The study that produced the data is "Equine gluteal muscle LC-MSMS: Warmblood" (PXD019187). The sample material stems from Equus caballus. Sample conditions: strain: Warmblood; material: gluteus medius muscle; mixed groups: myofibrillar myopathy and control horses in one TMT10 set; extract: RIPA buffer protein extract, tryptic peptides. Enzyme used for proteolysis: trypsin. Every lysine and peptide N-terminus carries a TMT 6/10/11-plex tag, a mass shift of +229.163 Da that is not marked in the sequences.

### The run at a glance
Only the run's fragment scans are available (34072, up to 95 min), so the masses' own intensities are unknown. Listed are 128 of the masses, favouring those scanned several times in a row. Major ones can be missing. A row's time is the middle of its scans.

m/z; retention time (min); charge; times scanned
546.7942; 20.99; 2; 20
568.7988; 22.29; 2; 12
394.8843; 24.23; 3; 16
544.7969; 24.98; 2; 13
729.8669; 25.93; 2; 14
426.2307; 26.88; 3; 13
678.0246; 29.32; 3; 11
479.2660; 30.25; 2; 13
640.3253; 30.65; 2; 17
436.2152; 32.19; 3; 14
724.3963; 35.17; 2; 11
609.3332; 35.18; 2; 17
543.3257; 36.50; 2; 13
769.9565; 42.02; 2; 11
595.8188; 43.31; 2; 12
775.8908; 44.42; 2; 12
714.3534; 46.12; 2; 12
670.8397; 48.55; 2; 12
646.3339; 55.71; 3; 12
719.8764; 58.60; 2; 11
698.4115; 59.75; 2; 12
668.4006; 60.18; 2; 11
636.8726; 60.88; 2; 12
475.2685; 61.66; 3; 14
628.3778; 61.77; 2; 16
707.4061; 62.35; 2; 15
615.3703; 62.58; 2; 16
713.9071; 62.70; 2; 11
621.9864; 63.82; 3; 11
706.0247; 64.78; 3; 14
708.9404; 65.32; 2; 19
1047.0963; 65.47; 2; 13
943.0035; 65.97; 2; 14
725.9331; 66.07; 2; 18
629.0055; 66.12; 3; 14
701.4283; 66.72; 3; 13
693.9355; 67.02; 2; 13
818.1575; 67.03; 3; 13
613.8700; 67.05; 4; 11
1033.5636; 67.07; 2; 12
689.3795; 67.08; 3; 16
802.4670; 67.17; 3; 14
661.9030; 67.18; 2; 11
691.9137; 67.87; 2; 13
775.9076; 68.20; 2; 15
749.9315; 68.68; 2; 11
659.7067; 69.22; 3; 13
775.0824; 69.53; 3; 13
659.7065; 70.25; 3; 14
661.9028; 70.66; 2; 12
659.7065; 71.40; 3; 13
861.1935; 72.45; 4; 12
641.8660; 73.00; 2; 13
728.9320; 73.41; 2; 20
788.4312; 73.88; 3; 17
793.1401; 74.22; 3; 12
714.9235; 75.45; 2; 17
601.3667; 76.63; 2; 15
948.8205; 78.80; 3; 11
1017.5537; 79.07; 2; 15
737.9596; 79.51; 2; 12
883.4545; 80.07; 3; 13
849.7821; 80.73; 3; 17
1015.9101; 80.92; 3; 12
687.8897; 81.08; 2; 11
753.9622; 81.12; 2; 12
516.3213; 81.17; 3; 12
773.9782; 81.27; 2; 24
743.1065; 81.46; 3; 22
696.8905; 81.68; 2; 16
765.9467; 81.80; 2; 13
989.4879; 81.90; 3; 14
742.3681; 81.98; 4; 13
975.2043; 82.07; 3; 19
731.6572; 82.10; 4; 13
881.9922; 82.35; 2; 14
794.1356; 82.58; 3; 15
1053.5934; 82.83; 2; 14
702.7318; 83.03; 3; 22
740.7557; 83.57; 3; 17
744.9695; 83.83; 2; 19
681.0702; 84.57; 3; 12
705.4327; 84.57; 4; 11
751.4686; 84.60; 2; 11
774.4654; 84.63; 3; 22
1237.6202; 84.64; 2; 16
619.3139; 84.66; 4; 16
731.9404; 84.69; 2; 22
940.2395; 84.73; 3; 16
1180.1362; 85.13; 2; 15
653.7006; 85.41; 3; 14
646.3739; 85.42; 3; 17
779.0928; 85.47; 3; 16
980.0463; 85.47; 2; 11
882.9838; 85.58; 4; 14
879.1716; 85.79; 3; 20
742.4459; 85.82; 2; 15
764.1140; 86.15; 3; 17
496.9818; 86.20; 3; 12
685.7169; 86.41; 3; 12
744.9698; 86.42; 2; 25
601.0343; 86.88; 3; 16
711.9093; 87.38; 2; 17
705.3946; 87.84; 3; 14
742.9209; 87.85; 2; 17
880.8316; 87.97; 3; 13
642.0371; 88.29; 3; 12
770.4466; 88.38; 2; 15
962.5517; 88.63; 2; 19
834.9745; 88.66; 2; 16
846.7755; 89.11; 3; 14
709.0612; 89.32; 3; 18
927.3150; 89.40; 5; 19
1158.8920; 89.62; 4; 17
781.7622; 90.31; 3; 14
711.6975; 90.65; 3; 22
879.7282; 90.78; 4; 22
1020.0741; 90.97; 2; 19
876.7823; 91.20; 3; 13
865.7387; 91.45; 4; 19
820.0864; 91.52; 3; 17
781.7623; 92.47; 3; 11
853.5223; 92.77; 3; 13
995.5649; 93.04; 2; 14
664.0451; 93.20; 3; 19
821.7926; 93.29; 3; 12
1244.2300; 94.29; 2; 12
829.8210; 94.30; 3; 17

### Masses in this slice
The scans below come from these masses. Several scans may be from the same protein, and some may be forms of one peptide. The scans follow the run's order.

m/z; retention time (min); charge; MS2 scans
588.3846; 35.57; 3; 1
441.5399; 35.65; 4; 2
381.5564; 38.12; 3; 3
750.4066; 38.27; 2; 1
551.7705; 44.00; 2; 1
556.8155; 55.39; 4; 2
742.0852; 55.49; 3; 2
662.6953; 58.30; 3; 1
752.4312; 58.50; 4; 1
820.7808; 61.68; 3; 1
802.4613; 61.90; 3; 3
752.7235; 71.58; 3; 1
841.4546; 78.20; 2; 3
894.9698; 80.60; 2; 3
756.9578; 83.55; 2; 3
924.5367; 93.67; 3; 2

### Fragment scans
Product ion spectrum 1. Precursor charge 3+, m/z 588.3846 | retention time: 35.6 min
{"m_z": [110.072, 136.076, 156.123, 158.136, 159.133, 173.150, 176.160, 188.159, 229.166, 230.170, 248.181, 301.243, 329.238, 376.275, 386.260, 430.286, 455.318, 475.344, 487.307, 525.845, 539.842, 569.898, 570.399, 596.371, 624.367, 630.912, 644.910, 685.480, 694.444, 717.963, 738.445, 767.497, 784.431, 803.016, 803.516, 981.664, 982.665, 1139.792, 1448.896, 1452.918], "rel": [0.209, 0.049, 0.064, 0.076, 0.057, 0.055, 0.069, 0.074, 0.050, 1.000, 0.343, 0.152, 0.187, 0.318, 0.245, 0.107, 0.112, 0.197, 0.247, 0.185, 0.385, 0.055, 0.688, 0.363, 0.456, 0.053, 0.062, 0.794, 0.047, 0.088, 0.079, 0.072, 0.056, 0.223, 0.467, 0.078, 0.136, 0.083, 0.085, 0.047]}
Proposed peptide: VTGHPKPIVK (99%)
Protein: Titin (TTN, A0A9L0SSX3)
Interpreted peaks: 110.072 is imm. H, 230.170 is intact tag, 301.243 is a1, 329.238 is b1, 376.275 is y1, 430.286 is b2, 455.318 is int PK, 475.344 is y2, 487.307 is b3, 539.842 is b6 2+, 570.399 is y6 2+, 596.371 is a4, 624.367 is b4, 644.910 is b8 2+, 685.480 is y4, 694.444 is b9 2+, 717.963 is y9 2+, 1139.792 is y6

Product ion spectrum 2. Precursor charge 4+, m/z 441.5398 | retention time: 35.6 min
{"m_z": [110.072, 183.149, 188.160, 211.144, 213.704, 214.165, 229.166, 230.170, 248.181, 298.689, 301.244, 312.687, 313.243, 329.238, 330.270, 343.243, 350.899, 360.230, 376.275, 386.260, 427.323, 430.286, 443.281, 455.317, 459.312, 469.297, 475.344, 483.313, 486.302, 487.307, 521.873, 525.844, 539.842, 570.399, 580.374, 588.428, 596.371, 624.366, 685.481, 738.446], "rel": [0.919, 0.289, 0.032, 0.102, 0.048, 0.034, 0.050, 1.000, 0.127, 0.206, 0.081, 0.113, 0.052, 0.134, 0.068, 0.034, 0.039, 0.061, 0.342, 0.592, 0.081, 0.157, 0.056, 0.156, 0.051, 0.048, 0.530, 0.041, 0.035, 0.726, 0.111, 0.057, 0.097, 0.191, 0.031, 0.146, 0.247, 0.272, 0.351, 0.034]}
Same neutral mass as scan 1, in a different charge state and at about the same time. The peaks in common include that scan's b2, b3, b4, b6 2+, y1, y2, y4 and y6 2+.
Proposed peptide: VTGHPKPIVK (99%)
Protein: Titin (TTN, A0A9L0SSX3)
Interpreted peaks: 110.072 is imm. H, 183.149 is int PI-CO, 211.144 is int PI, 230.170 is intact tag, 301.244 is a1, 312.687 is b4 2+, 329.238 is b1, 343.243 is y4 2+, 360.230 is b6 3+, 376.275 is y1, 427.323 is int PK-CO, 430.286 is b2, 455.317 is int PK, 459.312 is a3, 469.297 is b3-H2O, 475.344 is y2, 487.307 is b3, 521.873 is y5 2+, 539.842 is b6 2+, 570.399 is y6 2+, 588.428 is y3, 596.371 is a4, 624.366 is b4, 685.481 is y4

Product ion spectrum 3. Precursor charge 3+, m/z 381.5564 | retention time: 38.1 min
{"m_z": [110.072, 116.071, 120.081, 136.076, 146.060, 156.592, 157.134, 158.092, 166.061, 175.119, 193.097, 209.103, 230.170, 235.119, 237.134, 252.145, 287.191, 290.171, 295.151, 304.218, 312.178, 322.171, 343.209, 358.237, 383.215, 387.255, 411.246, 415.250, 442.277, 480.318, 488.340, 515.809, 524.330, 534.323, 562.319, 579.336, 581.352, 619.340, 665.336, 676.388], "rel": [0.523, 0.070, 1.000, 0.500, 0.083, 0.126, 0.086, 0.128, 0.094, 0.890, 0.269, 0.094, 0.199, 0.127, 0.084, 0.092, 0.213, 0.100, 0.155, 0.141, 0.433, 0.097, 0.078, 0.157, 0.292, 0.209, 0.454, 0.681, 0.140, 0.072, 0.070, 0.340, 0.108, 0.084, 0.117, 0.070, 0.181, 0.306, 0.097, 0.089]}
Proposed peptide: GQFGIVHR (99%)
Protein: Titin (TTN, A0A9L0SSX3)
Interpreted peaks: 110.072 is imm. H, 120.081 is imm. F, 156.592 is y2 2+, 158.092 is y1-NH3, 175.119 is y1, 230.170 is intact tag, 237.134 is int VH, 287.191 is b1, 295.151 is y2-NH3, 312.178 is y2, 387.255 is a2, 411.246 is y3, 415.250 is b2, 524.330 is y4, 534.323 is a3, 562.319 is b3, 581.352 is y5, 619.340 is b4

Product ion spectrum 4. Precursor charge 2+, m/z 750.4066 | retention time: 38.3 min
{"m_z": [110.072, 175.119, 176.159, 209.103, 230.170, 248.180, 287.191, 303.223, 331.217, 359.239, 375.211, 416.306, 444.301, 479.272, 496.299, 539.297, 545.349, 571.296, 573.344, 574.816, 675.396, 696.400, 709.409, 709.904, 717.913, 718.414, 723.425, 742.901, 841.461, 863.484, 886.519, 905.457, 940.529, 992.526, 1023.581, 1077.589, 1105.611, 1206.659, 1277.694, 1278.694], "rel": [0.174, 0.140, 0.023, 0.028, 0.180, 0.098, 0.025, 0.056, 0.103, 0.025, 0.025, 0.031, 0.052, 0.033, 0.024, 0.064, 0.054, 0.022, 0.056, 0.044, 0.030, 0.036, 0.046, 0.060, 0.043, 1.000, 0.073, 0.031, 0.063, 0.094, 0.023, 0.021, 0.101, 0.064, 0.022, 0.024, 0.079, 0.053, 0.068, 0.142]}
Proposed peptide: TLEGM(ox)GAVHALR (99%)
Protein: Titin (TTN, A0A9L0SSX3)
Interpreted peaks: 110.072 is imm. H, 175.119 is y1, 230.170 is intact tag, 303.223 is a1, 331.217 is b1, 359.239 is y3, 416.306 is a2, 444.301 is b2, 479.272 is y4-NH3, 496.299 is y4, 545.349 is a3, 571.296 is b9 2+, 573.344 is b3, 718.414 is prec-CH4SO 2+, 723.425 is y7, 841.461 is b7-CH4SO, 863.484 is y9-CH4SO, 905.457 is b7, 940.529 is b8-CH4SO, 992.526 is y10-CH4SO, 1077.589 is b9-CH4SO, 1105.611 is y11-CH4SO

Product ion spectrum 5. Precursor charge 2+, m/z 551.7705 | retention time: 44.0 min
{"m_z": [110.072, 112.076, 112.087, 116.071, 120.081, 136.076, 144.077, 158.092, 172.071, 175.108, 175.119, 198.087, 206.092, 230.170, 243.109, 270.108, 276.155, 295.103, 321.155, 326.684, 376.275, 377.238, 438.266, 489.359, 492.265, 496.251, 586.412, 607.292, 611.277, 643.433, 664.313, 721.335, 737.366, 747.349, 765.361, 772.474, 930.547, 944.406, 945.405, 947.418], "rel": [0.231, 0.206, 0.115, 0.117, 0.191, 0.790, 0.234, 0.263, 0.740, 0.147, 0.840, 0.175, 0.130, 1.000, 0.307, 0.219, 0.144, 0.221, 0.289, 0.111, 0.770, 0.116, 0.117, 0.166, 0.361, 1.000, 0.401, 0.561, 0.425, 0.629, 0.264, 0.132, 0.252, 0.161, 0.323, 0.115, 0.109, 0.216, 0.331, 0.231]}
Proposed peptide: FDDGTYR (99%)
Protein: Titin (TTN, A0A9L0SSX3)
Interpreted peaks: 112.087 is imm. R-NH3, 120.081 is imm. F, 136.076 is imm. Y, 158.092 is y1-NH3, 175.119 is y1, 230.170 is intact tag, 321.155 is y2-NH3, 377.238 is b1, 492.265 is b2, 496.251 is y4, 607.292 is b3, 611.277 is y5, 664.313 is b4, 737.366 is a5, 747.349 is b5-H2O, 765.361 is b5

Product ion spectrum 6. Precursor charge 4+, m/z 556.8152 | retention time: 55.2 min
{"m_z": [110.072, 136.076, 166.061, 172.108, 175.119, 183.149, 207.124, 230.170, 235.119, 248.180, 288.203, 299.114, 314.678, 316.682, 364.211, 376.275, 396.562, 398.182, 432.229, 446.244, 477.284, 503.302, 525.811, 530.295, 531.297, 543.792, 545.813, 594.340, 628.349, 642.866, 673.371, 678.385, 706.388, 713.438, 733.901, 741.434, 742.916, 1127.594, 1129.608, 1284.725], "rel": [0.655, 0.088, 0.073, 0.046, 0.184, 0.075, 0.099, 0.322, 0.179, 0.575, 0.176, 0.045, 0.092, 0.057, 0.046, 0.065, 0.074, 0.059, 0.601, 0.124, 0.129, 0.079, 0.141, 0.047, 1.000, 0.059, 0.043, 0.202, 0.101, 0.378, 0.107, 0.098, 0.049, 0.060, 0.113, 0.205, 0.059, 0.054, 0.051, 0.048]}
Proposed peptide: SDVPIQAPHFKEELR (99%)
Protein: Titin (TTN, A0A9L0SSX3)
Interpreted peaks: 110.072 is imm. H, 175.119 is y1, 207.124 is int PH-CO, 230.170 is intact tag, 235.119 is int PH, 288.203 is y2, 396.562 is y7 3+, 432.229 is b2, 503.302 is a3, 525.811 is y6 2+, 531.297 is b3, 594.340 is y7 2+, 628.349 is b4, 642.866 is y8 2+, 678.385 is y9 2+, 713.438 is a5, 733.901 is y10-NH3 2+, 741.434 is b5, 1284.725 is y8

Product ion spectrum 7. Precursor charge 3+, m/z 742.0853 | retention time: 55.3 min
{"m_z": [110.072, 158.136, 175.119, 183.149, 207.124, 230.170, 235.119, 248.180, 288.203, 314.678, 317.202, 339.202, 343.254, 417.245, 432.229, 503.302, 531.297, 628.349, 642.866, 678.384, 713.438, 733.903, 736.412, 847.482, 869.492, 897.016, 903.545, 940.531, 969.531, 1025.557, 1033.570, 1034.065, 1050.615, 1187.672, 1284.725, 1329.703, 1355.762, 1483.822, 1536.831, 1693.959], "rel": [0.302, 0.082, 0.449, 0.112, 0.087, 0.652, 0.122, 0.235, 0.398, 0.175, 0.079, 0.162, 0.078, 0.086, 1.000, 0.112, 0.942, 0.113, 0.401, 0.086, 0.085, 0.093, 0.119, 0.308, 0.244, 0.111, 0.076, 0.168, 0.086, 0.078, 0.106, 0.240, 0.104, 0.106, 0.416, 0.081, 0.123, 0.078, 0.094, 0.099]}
The same neutral mass as scan 6, in a different charge state and at about the same time. Shared peaks include scan 6's b2, b3, b4, y1, y2, y8, y8 2+ and y9 2+.
Proposed peptide: SDVPIQAPHFKEELR (99%)
Protein: Titin (TTN, A0A9L0SSX3)
Interpreted peaks: 110.072 is imm. H, 175.119 is y1, 207.124 is int PH-CO, 230.170 is intact tag, 235.119 is int PH, 288.203 is y2, 317.202 is b1, 339.202 is int PIQ, 417.245 is y3, 432.229 is b2, 503.302 is a3, 531.297 is b3, 628.349 is b4, 642.866 is y8 2+, 678.384 is y9 2+, 733.903 is y10-NH3 2+, 736.412 is prec-NH3 3+, 847.482 is y12 2+, 869.492 is b6, 897.016 is y13 2+, 903.545 is y5, 940.531 is b7, 1050.615 is y6, 1187.672 is y7, 1284.725 is y8, 1355.762 is y9, 1483.822 is y10, 1693.959 is y12

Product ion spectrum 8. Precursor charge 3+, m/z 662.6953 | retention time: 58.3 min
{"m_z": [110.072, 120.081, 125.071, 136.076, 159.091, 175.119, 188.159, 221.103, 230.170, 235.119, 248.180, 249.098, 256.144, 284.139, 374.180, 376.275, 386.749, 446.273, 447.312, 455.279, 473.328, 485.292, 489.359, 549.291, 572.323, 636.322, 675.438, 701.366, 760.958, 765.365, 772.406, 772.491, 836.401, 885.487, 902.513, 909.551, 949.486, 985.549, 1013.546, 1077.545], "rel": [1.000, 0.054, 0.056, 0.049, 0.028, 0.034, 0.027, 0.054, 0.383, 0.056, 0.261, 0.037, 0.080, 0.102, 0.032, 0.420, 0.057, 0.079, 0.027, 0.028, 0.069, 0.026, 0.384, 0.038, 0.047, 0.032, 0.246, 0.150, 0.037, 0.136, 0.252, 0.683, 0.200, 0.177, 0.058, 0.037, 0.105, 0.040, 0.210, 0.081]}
Proposed peptide: M(ox)TASEALQHPWLK (99%)
Protein: Titin (TTN, A0A9L0SSX3)
Interpreted peaks: 110.072 is imm. H, 159.091 is imm. W, 230.170 is intact tag, 235.119 is int HP, 256.144 is int PW-CO, 284.139 is int PW, 376.275 is y1, 386.749 is y4 2+, 455.279 is y5 2+, 485.292 is b3-CH4SO, 489.359 is y2, 549.291 is b3, 572.323 is b4-CH4SO, 636.322 is b4, 675.438 is y3, 701.366 is b5-CH4SO, 765.365 is b5, 772.406 is b6-CH4SO, 772.491 is y4, 836.401 is b6, 885.487 is b7-CH4SO, 909.551 is y5, 949.486 is b7, 1013.546 is b8-CH4SO, 1077.545 is b8

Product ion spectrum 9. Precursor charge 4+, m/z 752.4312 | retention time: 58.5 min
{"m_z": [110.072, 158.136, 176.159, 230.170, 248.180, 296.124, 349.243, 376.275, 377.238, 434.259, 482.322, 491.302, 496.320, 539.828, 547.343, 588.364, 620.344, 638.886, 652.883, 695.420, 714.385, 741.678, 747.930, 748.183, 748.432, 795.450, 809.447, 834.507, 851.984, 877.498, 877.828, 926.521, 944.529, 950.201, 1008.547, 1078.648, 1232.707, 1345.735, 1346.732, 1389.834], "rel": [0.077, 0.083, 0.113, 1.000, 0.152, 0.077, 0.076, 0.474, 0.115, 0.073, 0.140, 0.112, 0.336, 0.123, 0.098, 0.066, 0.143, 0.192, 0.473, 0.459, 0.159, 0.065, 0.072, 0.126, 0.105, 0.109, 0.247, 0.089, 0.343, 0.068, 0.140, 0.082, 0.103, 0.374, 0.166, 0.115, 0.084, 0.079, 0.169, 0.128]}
Proposed peptide: FGLSKPSEPSEPTITKEDK (99%)
Protein: Titin (TTN, A0A9L0SSX3)
Interpreted peaks: 230.170 is intact tag, 349.243 is a1, 376.275 is y1, 377.238 is b1, 434.259 is b2, 491.302 is y2, 496.320 is b5 2+, 539.828 is y5 2+, 547.343 is b3, 588.364 is b7 2+, 620.344 is y3, 652.883 is b8 2+, 695.420 is y8 2+, 747.930 is prec-H2O 4+, 748.183 is prec-NH3 4+, 748.432 is prec-NH3 4+ iso1, 809.447 is b11 2+, 851.984 is y11 2+, 877.498 is y18 3+, 877.828 is y18 3+ iso1, 1008.547 is y14 2+, 1078.648 is y5, 1389.834 is y8

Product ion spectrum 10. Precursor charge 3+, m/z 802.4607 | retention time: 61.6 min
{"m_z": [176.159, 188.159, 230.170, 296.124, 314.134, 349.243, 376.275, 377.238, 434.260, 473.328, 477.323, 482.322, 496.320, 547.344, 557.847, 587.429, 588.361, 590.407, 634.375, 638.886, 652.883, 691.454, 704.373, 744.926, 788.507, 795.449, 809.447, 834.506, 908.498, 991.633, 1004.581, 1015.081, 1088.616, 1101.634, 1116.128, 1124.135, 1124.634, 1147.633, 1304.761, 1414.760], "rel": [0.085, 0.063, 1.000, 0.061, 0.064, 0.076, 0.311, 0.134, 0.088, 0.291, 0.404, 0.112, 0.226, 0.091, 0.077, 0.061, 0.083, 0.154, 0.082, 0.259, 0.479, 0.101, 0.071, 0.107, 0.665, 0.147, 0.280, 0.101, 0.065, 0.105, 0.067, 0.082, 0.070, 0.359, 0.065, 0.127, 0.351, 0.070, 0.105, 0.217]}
Against scan 9, the neutral mass is about 601.34 Da lighter. Shared peaks include scan 9's b1, b2, b3, b5 2+, b7 2+, b8 2+, b11 2+ and y1. Shifted by that mass: that scan's y5 to 477.323 (y2 here), y8 to 788.507 (y5 here).
Proposed peptide: FGLSKPSEPSEPTITK (99%)
Protein: Titin (TTN, A0A9L0SSX3)
Interpreted peaks: 230.170 is intact tag, 296.124 is int PSE-H2O, 314.134 is int PSE, 349.243 is a1, 376.275 is y1, 377.238 is b1, 434.260 is b2, 477.323 is y2, 496.320 is b5 2+, 547.344 is b3, 588.361 is b7 2+, 590.407 is y3, 634.375 is b4, 652.883 is b8 2+, 691.454 is y4, 744.926 is b10 2+, 788.507 is y5, 809.447 is b11 2+, 908.498 is b13 2+, 991.633 is b5, 1004.581 is y7, 1015.081 is y15 2+, 1101.634 is y8, 1304.761 is b8, 1414.760 is y11

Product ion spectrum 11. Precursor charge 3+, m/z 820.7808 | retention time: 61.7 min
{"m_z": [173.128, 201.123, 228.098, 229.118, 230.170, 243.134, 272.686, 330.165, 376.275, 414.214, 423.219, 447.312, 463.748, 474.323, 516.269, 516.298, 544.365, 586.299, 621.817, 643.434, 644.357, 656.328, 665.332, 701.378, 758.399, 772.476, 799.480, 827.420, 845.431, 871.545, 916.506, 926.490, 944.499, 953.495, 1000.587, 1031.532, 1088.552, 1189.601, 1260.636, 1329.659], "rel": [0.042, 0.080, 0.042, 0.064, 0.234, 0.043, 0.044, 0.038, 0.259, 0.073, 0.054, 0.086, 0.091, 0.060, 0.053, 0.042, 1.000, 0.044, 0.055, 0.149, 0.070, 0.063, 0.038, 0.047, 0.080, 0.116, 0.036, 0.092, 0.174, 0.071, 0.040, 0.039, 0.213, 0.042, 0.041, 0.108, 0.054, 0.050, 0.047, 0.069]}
Proposed peptide: ATNQGGSVSGTASLEVEVPAK (99%)
Protein: Titin (TTN, A0A9L0SSX3)
Interpreted peaks: 173.128 is int SL-CO, 201.123 is int SL, 229.118 is int EV, 230.170 is intact tag, 243.134 is int LE, 272.686 is y3 2+, 330.165 is int SLE, 376.275 is y1, 447.312 is y2, 516.298 is b3, 544.365 is y3, 643.434 is y4, 644.357 is b4, 701.378 is b5, 758.399 is b6, 772.476 is y5, 827.420 is b7-H2O, 845.431 is b7, 871.545 is y6, 916.506 is a8, 926.490 is b8-H2O, 944.499 is b8, 1000.587 is y7, 1031.532 is b9, 1088.552 is b10, 1189.601 is b11, 1260.636 is b12, 1329.659 is b13-H2O

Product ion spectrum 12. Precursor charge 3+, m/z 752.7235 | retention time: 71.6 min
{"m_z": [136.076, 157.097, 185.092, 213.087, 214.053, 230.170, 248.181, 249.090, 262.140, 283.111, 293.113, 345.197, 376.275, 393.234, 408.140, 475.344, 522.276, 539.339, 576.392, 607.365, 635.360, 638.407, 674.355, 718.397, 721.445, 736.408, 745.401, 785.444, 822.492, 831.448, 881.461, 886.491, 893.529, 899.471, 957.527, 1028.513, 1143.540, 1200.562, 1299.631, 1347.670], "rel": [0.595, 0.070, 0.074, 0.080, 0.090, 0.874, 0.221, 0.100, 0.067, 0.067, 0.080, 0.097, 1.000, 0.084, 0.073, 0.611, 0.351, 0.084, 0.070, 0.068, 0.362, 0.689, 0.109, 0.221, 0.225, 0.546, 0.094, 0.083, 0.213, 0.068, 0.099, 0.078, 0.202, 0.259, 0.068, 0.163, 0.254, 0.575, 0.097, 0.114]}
Proposed peptide: YEITYEDGVATM(ox)YVK (99%)
Protein: Titin (TTN, A0A9L0SSX3)
Interpreted peaks: 136.076 is imm. Y, 157.097 is int GV, 230.170 is intact tag, 249.090 is int TM(ox), 293.113 is int YE, 376.275 is y1, 393.234 is b1, 408.140 is int YED, 475.344 is y2, 522.276 is b2, 607.365 is a3, 635.360 is b3, 638.407 is y3, 718.397 is b4-H2O, 721.445 is y4-CH4SO, 736.408 is b4, 785.444 is y4, 822.492 is y5-CH4SO, 881.461 is b5-H2O, 886.491 is y5, 893.529 is y6-CH4SO, 899.471 is b5, 957.527 is y6, 1028.513 is b6, 1143.540 is b7, 1200.562 is b8, 1299.631 is b9

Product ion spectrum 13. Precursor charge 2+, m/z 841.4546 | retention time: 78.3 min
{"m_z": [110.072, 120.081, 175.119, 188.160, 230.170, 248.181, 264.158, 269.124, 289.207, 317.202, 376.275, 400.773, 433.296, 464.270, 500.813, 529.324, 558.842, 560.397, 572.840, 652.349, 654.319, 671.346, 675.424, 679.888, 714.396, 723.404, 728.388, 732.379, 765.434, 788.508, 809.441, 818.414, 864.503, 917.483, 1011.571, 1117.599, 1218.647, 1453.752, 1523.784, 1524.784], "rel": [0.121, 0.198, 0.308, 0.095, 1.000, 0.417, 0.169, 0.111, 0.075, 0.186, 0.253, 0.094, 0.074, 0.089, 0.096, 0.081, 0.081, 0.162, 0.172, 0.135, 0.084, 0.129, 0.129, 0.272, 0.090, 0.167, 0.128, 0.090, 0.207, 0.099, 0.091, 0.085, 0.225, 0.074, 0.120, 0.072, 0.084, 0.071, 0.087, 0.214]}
Proposed peptide: SFTSLVFPNGVER (99%)
Protein: Titin (TTN, A0A9L0SSX3)
Interpreted peaks: 120.081 is imm. F, 175.119 is y1, 230.170 is intact tag, 269.124 is int PNG, 289.207 is a1, 317.202 is b1, 464.270 is b2, 652.349 is b4, 654.319 is y6-NH3, 671.346 is y6, 765.434 is b5, 818.414 is y7, 864.503 is b6, 917.483 is y8, 1011.571 is b7, 1117.599 is y10, 1218.647 is y11

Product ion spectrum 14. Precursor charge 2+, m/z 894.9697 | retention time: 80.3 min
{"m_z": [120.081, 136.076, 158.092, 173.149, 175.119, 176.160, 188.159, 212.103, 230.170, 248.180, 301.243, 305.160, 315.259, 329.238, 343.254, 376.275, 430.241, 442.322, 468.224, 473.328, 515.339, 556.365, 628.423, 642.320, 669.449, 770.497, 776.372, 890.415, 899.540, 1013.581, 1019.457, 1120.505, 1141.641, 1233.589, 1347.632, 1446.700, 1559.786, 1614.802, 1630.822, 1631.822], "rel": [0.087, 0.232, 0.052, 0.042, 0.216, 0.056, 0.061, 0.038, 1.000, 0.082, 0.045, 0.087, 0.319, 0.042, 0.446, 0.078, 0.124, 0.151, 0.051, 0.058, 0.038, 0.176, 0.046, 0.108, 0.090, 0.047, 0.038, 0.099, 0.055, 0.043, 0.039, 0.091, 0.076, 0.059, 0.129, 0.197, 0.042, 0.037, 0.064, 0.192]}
Proposed peptide: IVNLTENAGYYFR (99%)
Protein: Titin (TTN, A0A9L0SSX3)
Interpreted peaks: 120.081 is imm. F, 136.076 is imm. Y, 158.092 is y1-NH3, 175.119 is y1, 230.170 is intact tag, 305.160 is y2-NH3, 315.259 is a1, 343.254 is b1, 442.322 is b2, 468.224 is y3-NH3, 556.365 is b3, 669.449 is b4, 770.497 is b5, 776.372 is y6, 890.415 is y7, 899.540 is b6, 1013.581 is b7, 1019.457 is y8, 1120.505 is y9, 1141.641 is b9, 1233.589 is y10, 1347.632 is y11, 1446.700 is y12

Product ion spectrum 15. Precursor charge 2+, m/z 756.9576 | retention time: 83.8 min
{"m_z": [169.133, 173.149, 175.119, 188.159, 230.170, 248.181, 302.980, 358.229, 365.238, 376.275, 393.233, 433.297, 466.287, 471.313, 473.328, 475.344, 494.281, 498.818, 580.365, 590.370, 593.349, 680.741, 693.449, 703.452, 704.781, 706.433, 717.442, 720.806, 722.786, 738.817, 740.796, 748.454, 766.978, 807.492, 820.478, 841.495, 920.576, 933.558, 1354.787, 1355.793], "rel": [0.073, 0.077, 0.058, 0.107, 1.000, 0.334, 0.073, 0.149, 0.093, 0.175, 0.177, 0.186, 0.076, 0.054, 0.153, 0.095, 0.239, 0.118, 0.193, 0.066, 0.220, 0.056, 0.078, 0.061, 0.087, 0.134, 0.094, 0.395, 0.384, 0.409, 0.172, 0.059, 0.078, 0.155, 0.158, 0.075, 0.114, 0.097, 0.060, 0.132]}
Proposed peptide: YTVINLFGK (99%)
Protein: Titin (TTN, A0A9L0SSX3)
Interpreted peaks: 230.170 is intact tag, 365.238 is a1, 376.275 is y1, 393.233 is b1, 433.297 is y2, 466.287 is a2, 494.281 is b2, 580.365 is y3, 593.349 is b3, 693.449 is y4, 706.433 is b4, 748.454 is prec-NH3 2+, 807.492 is y5, 820.478 is b5, 920.576 is y6, 933.558 is b6

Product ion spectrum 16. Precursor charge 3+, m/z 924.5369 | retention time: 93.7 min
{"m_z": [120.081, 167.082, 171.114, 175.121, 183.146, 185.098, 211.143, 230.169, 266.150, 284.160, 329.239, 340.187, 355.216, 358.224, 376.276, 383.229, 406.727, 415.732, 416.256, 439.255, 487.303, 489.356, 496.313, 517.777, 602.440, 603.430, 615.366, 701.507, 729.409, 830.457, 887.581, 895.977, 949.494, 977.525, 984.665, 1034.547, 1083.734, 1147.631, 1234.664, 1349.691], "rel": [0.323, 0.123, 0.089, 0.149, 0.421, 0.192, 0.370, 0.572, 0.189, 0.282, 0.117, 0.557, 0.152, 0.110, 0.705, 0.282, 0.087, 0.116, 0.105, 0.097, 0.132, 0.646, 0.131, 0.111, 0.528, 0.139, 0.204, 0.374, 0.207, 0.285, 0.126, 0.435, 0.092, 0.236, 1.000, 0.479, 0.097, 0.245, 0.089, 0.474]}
Proposed peptide: VSAQNTFGISDPLEVPSVVIIK (99%)
Protein: Titin (TTN, A0A9L0SSX3)
Interpreted peaks: 120.081 is imm. F, 171.114 is int GI, 211.143 is int PL, 230.169 is intact tag, 266.150 is int VPS-H2O, 284.160 is int VPS, 329.239 is b1, 340.187 is int PLE, 376.276 is y1, 383.229 is int VPSV, 439.255 is int PLEV, 487.303 is b3, 489.356 is y2, 496.313 is int PSVVI, 602.440 is y3, 615.366 is b4, 701.507 is y4, 729.409 is b5, 830.457 is b6, 977.525 is b7, 984.665 is y7, 1034.547 is b8, 1083.734 is y8, 1147.631 is b9, 1234.664 is b10, 1349.691 is b11

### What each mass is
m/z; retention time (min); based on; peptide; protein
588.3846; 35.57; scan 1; VTGHPKPIVK; TTN
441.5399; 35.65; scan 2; VTGHPKPIVK; TTN
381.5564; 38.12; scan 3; GQFGIVHR; TTN
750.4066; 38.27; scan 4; TLEGM(ox)GAVHALR; TTN
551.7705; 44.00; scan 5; FDDGTYR; TTN
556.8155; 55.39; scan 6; SDVPIQAPHFKEELR; TTN
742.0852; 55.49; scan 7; SDVPIQAPHFKEELR; TTN
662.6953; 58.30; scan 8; M(ox)TASEALQHPWLK; TTN
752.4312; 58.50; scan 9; FGLSKPSEPSEPTITKEDK; TTN
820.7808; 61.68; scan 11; ATNQGGSVSGTASLEVEVPAK; TTN
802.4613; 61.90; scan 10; FGLSKPSEPSEPTITK; TTN
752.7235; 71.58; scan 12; YEITYEDGVATM(ox)YVK; TTN
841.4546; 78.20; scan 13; SFTSLVFPNGVER; TTN
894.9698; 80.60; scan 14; IVNLTENAGYYFR; TTN
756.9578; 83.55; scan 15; YTVINLFGK; TTN
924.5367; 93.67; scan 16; VSAQNTFGISDPLEVPSVVIIK; TTN

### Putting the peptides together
- Scans 1, 2, 3, 4, 5, 6, 7, 8, 9, 10, 11, 12, 13, 14, 15 and 16: 14 peptides of Titin (TTN, A0A9L0SSX3). These scans cover residues 30717-30751, 30853-30867, 30883-30892, 30936-30956, 30962-30973, 31013-31025, 31111-31119, 31132-31150, 31192-31199, 31426-31438, 31547-31561 and 31566-31572 of its 33401 residues.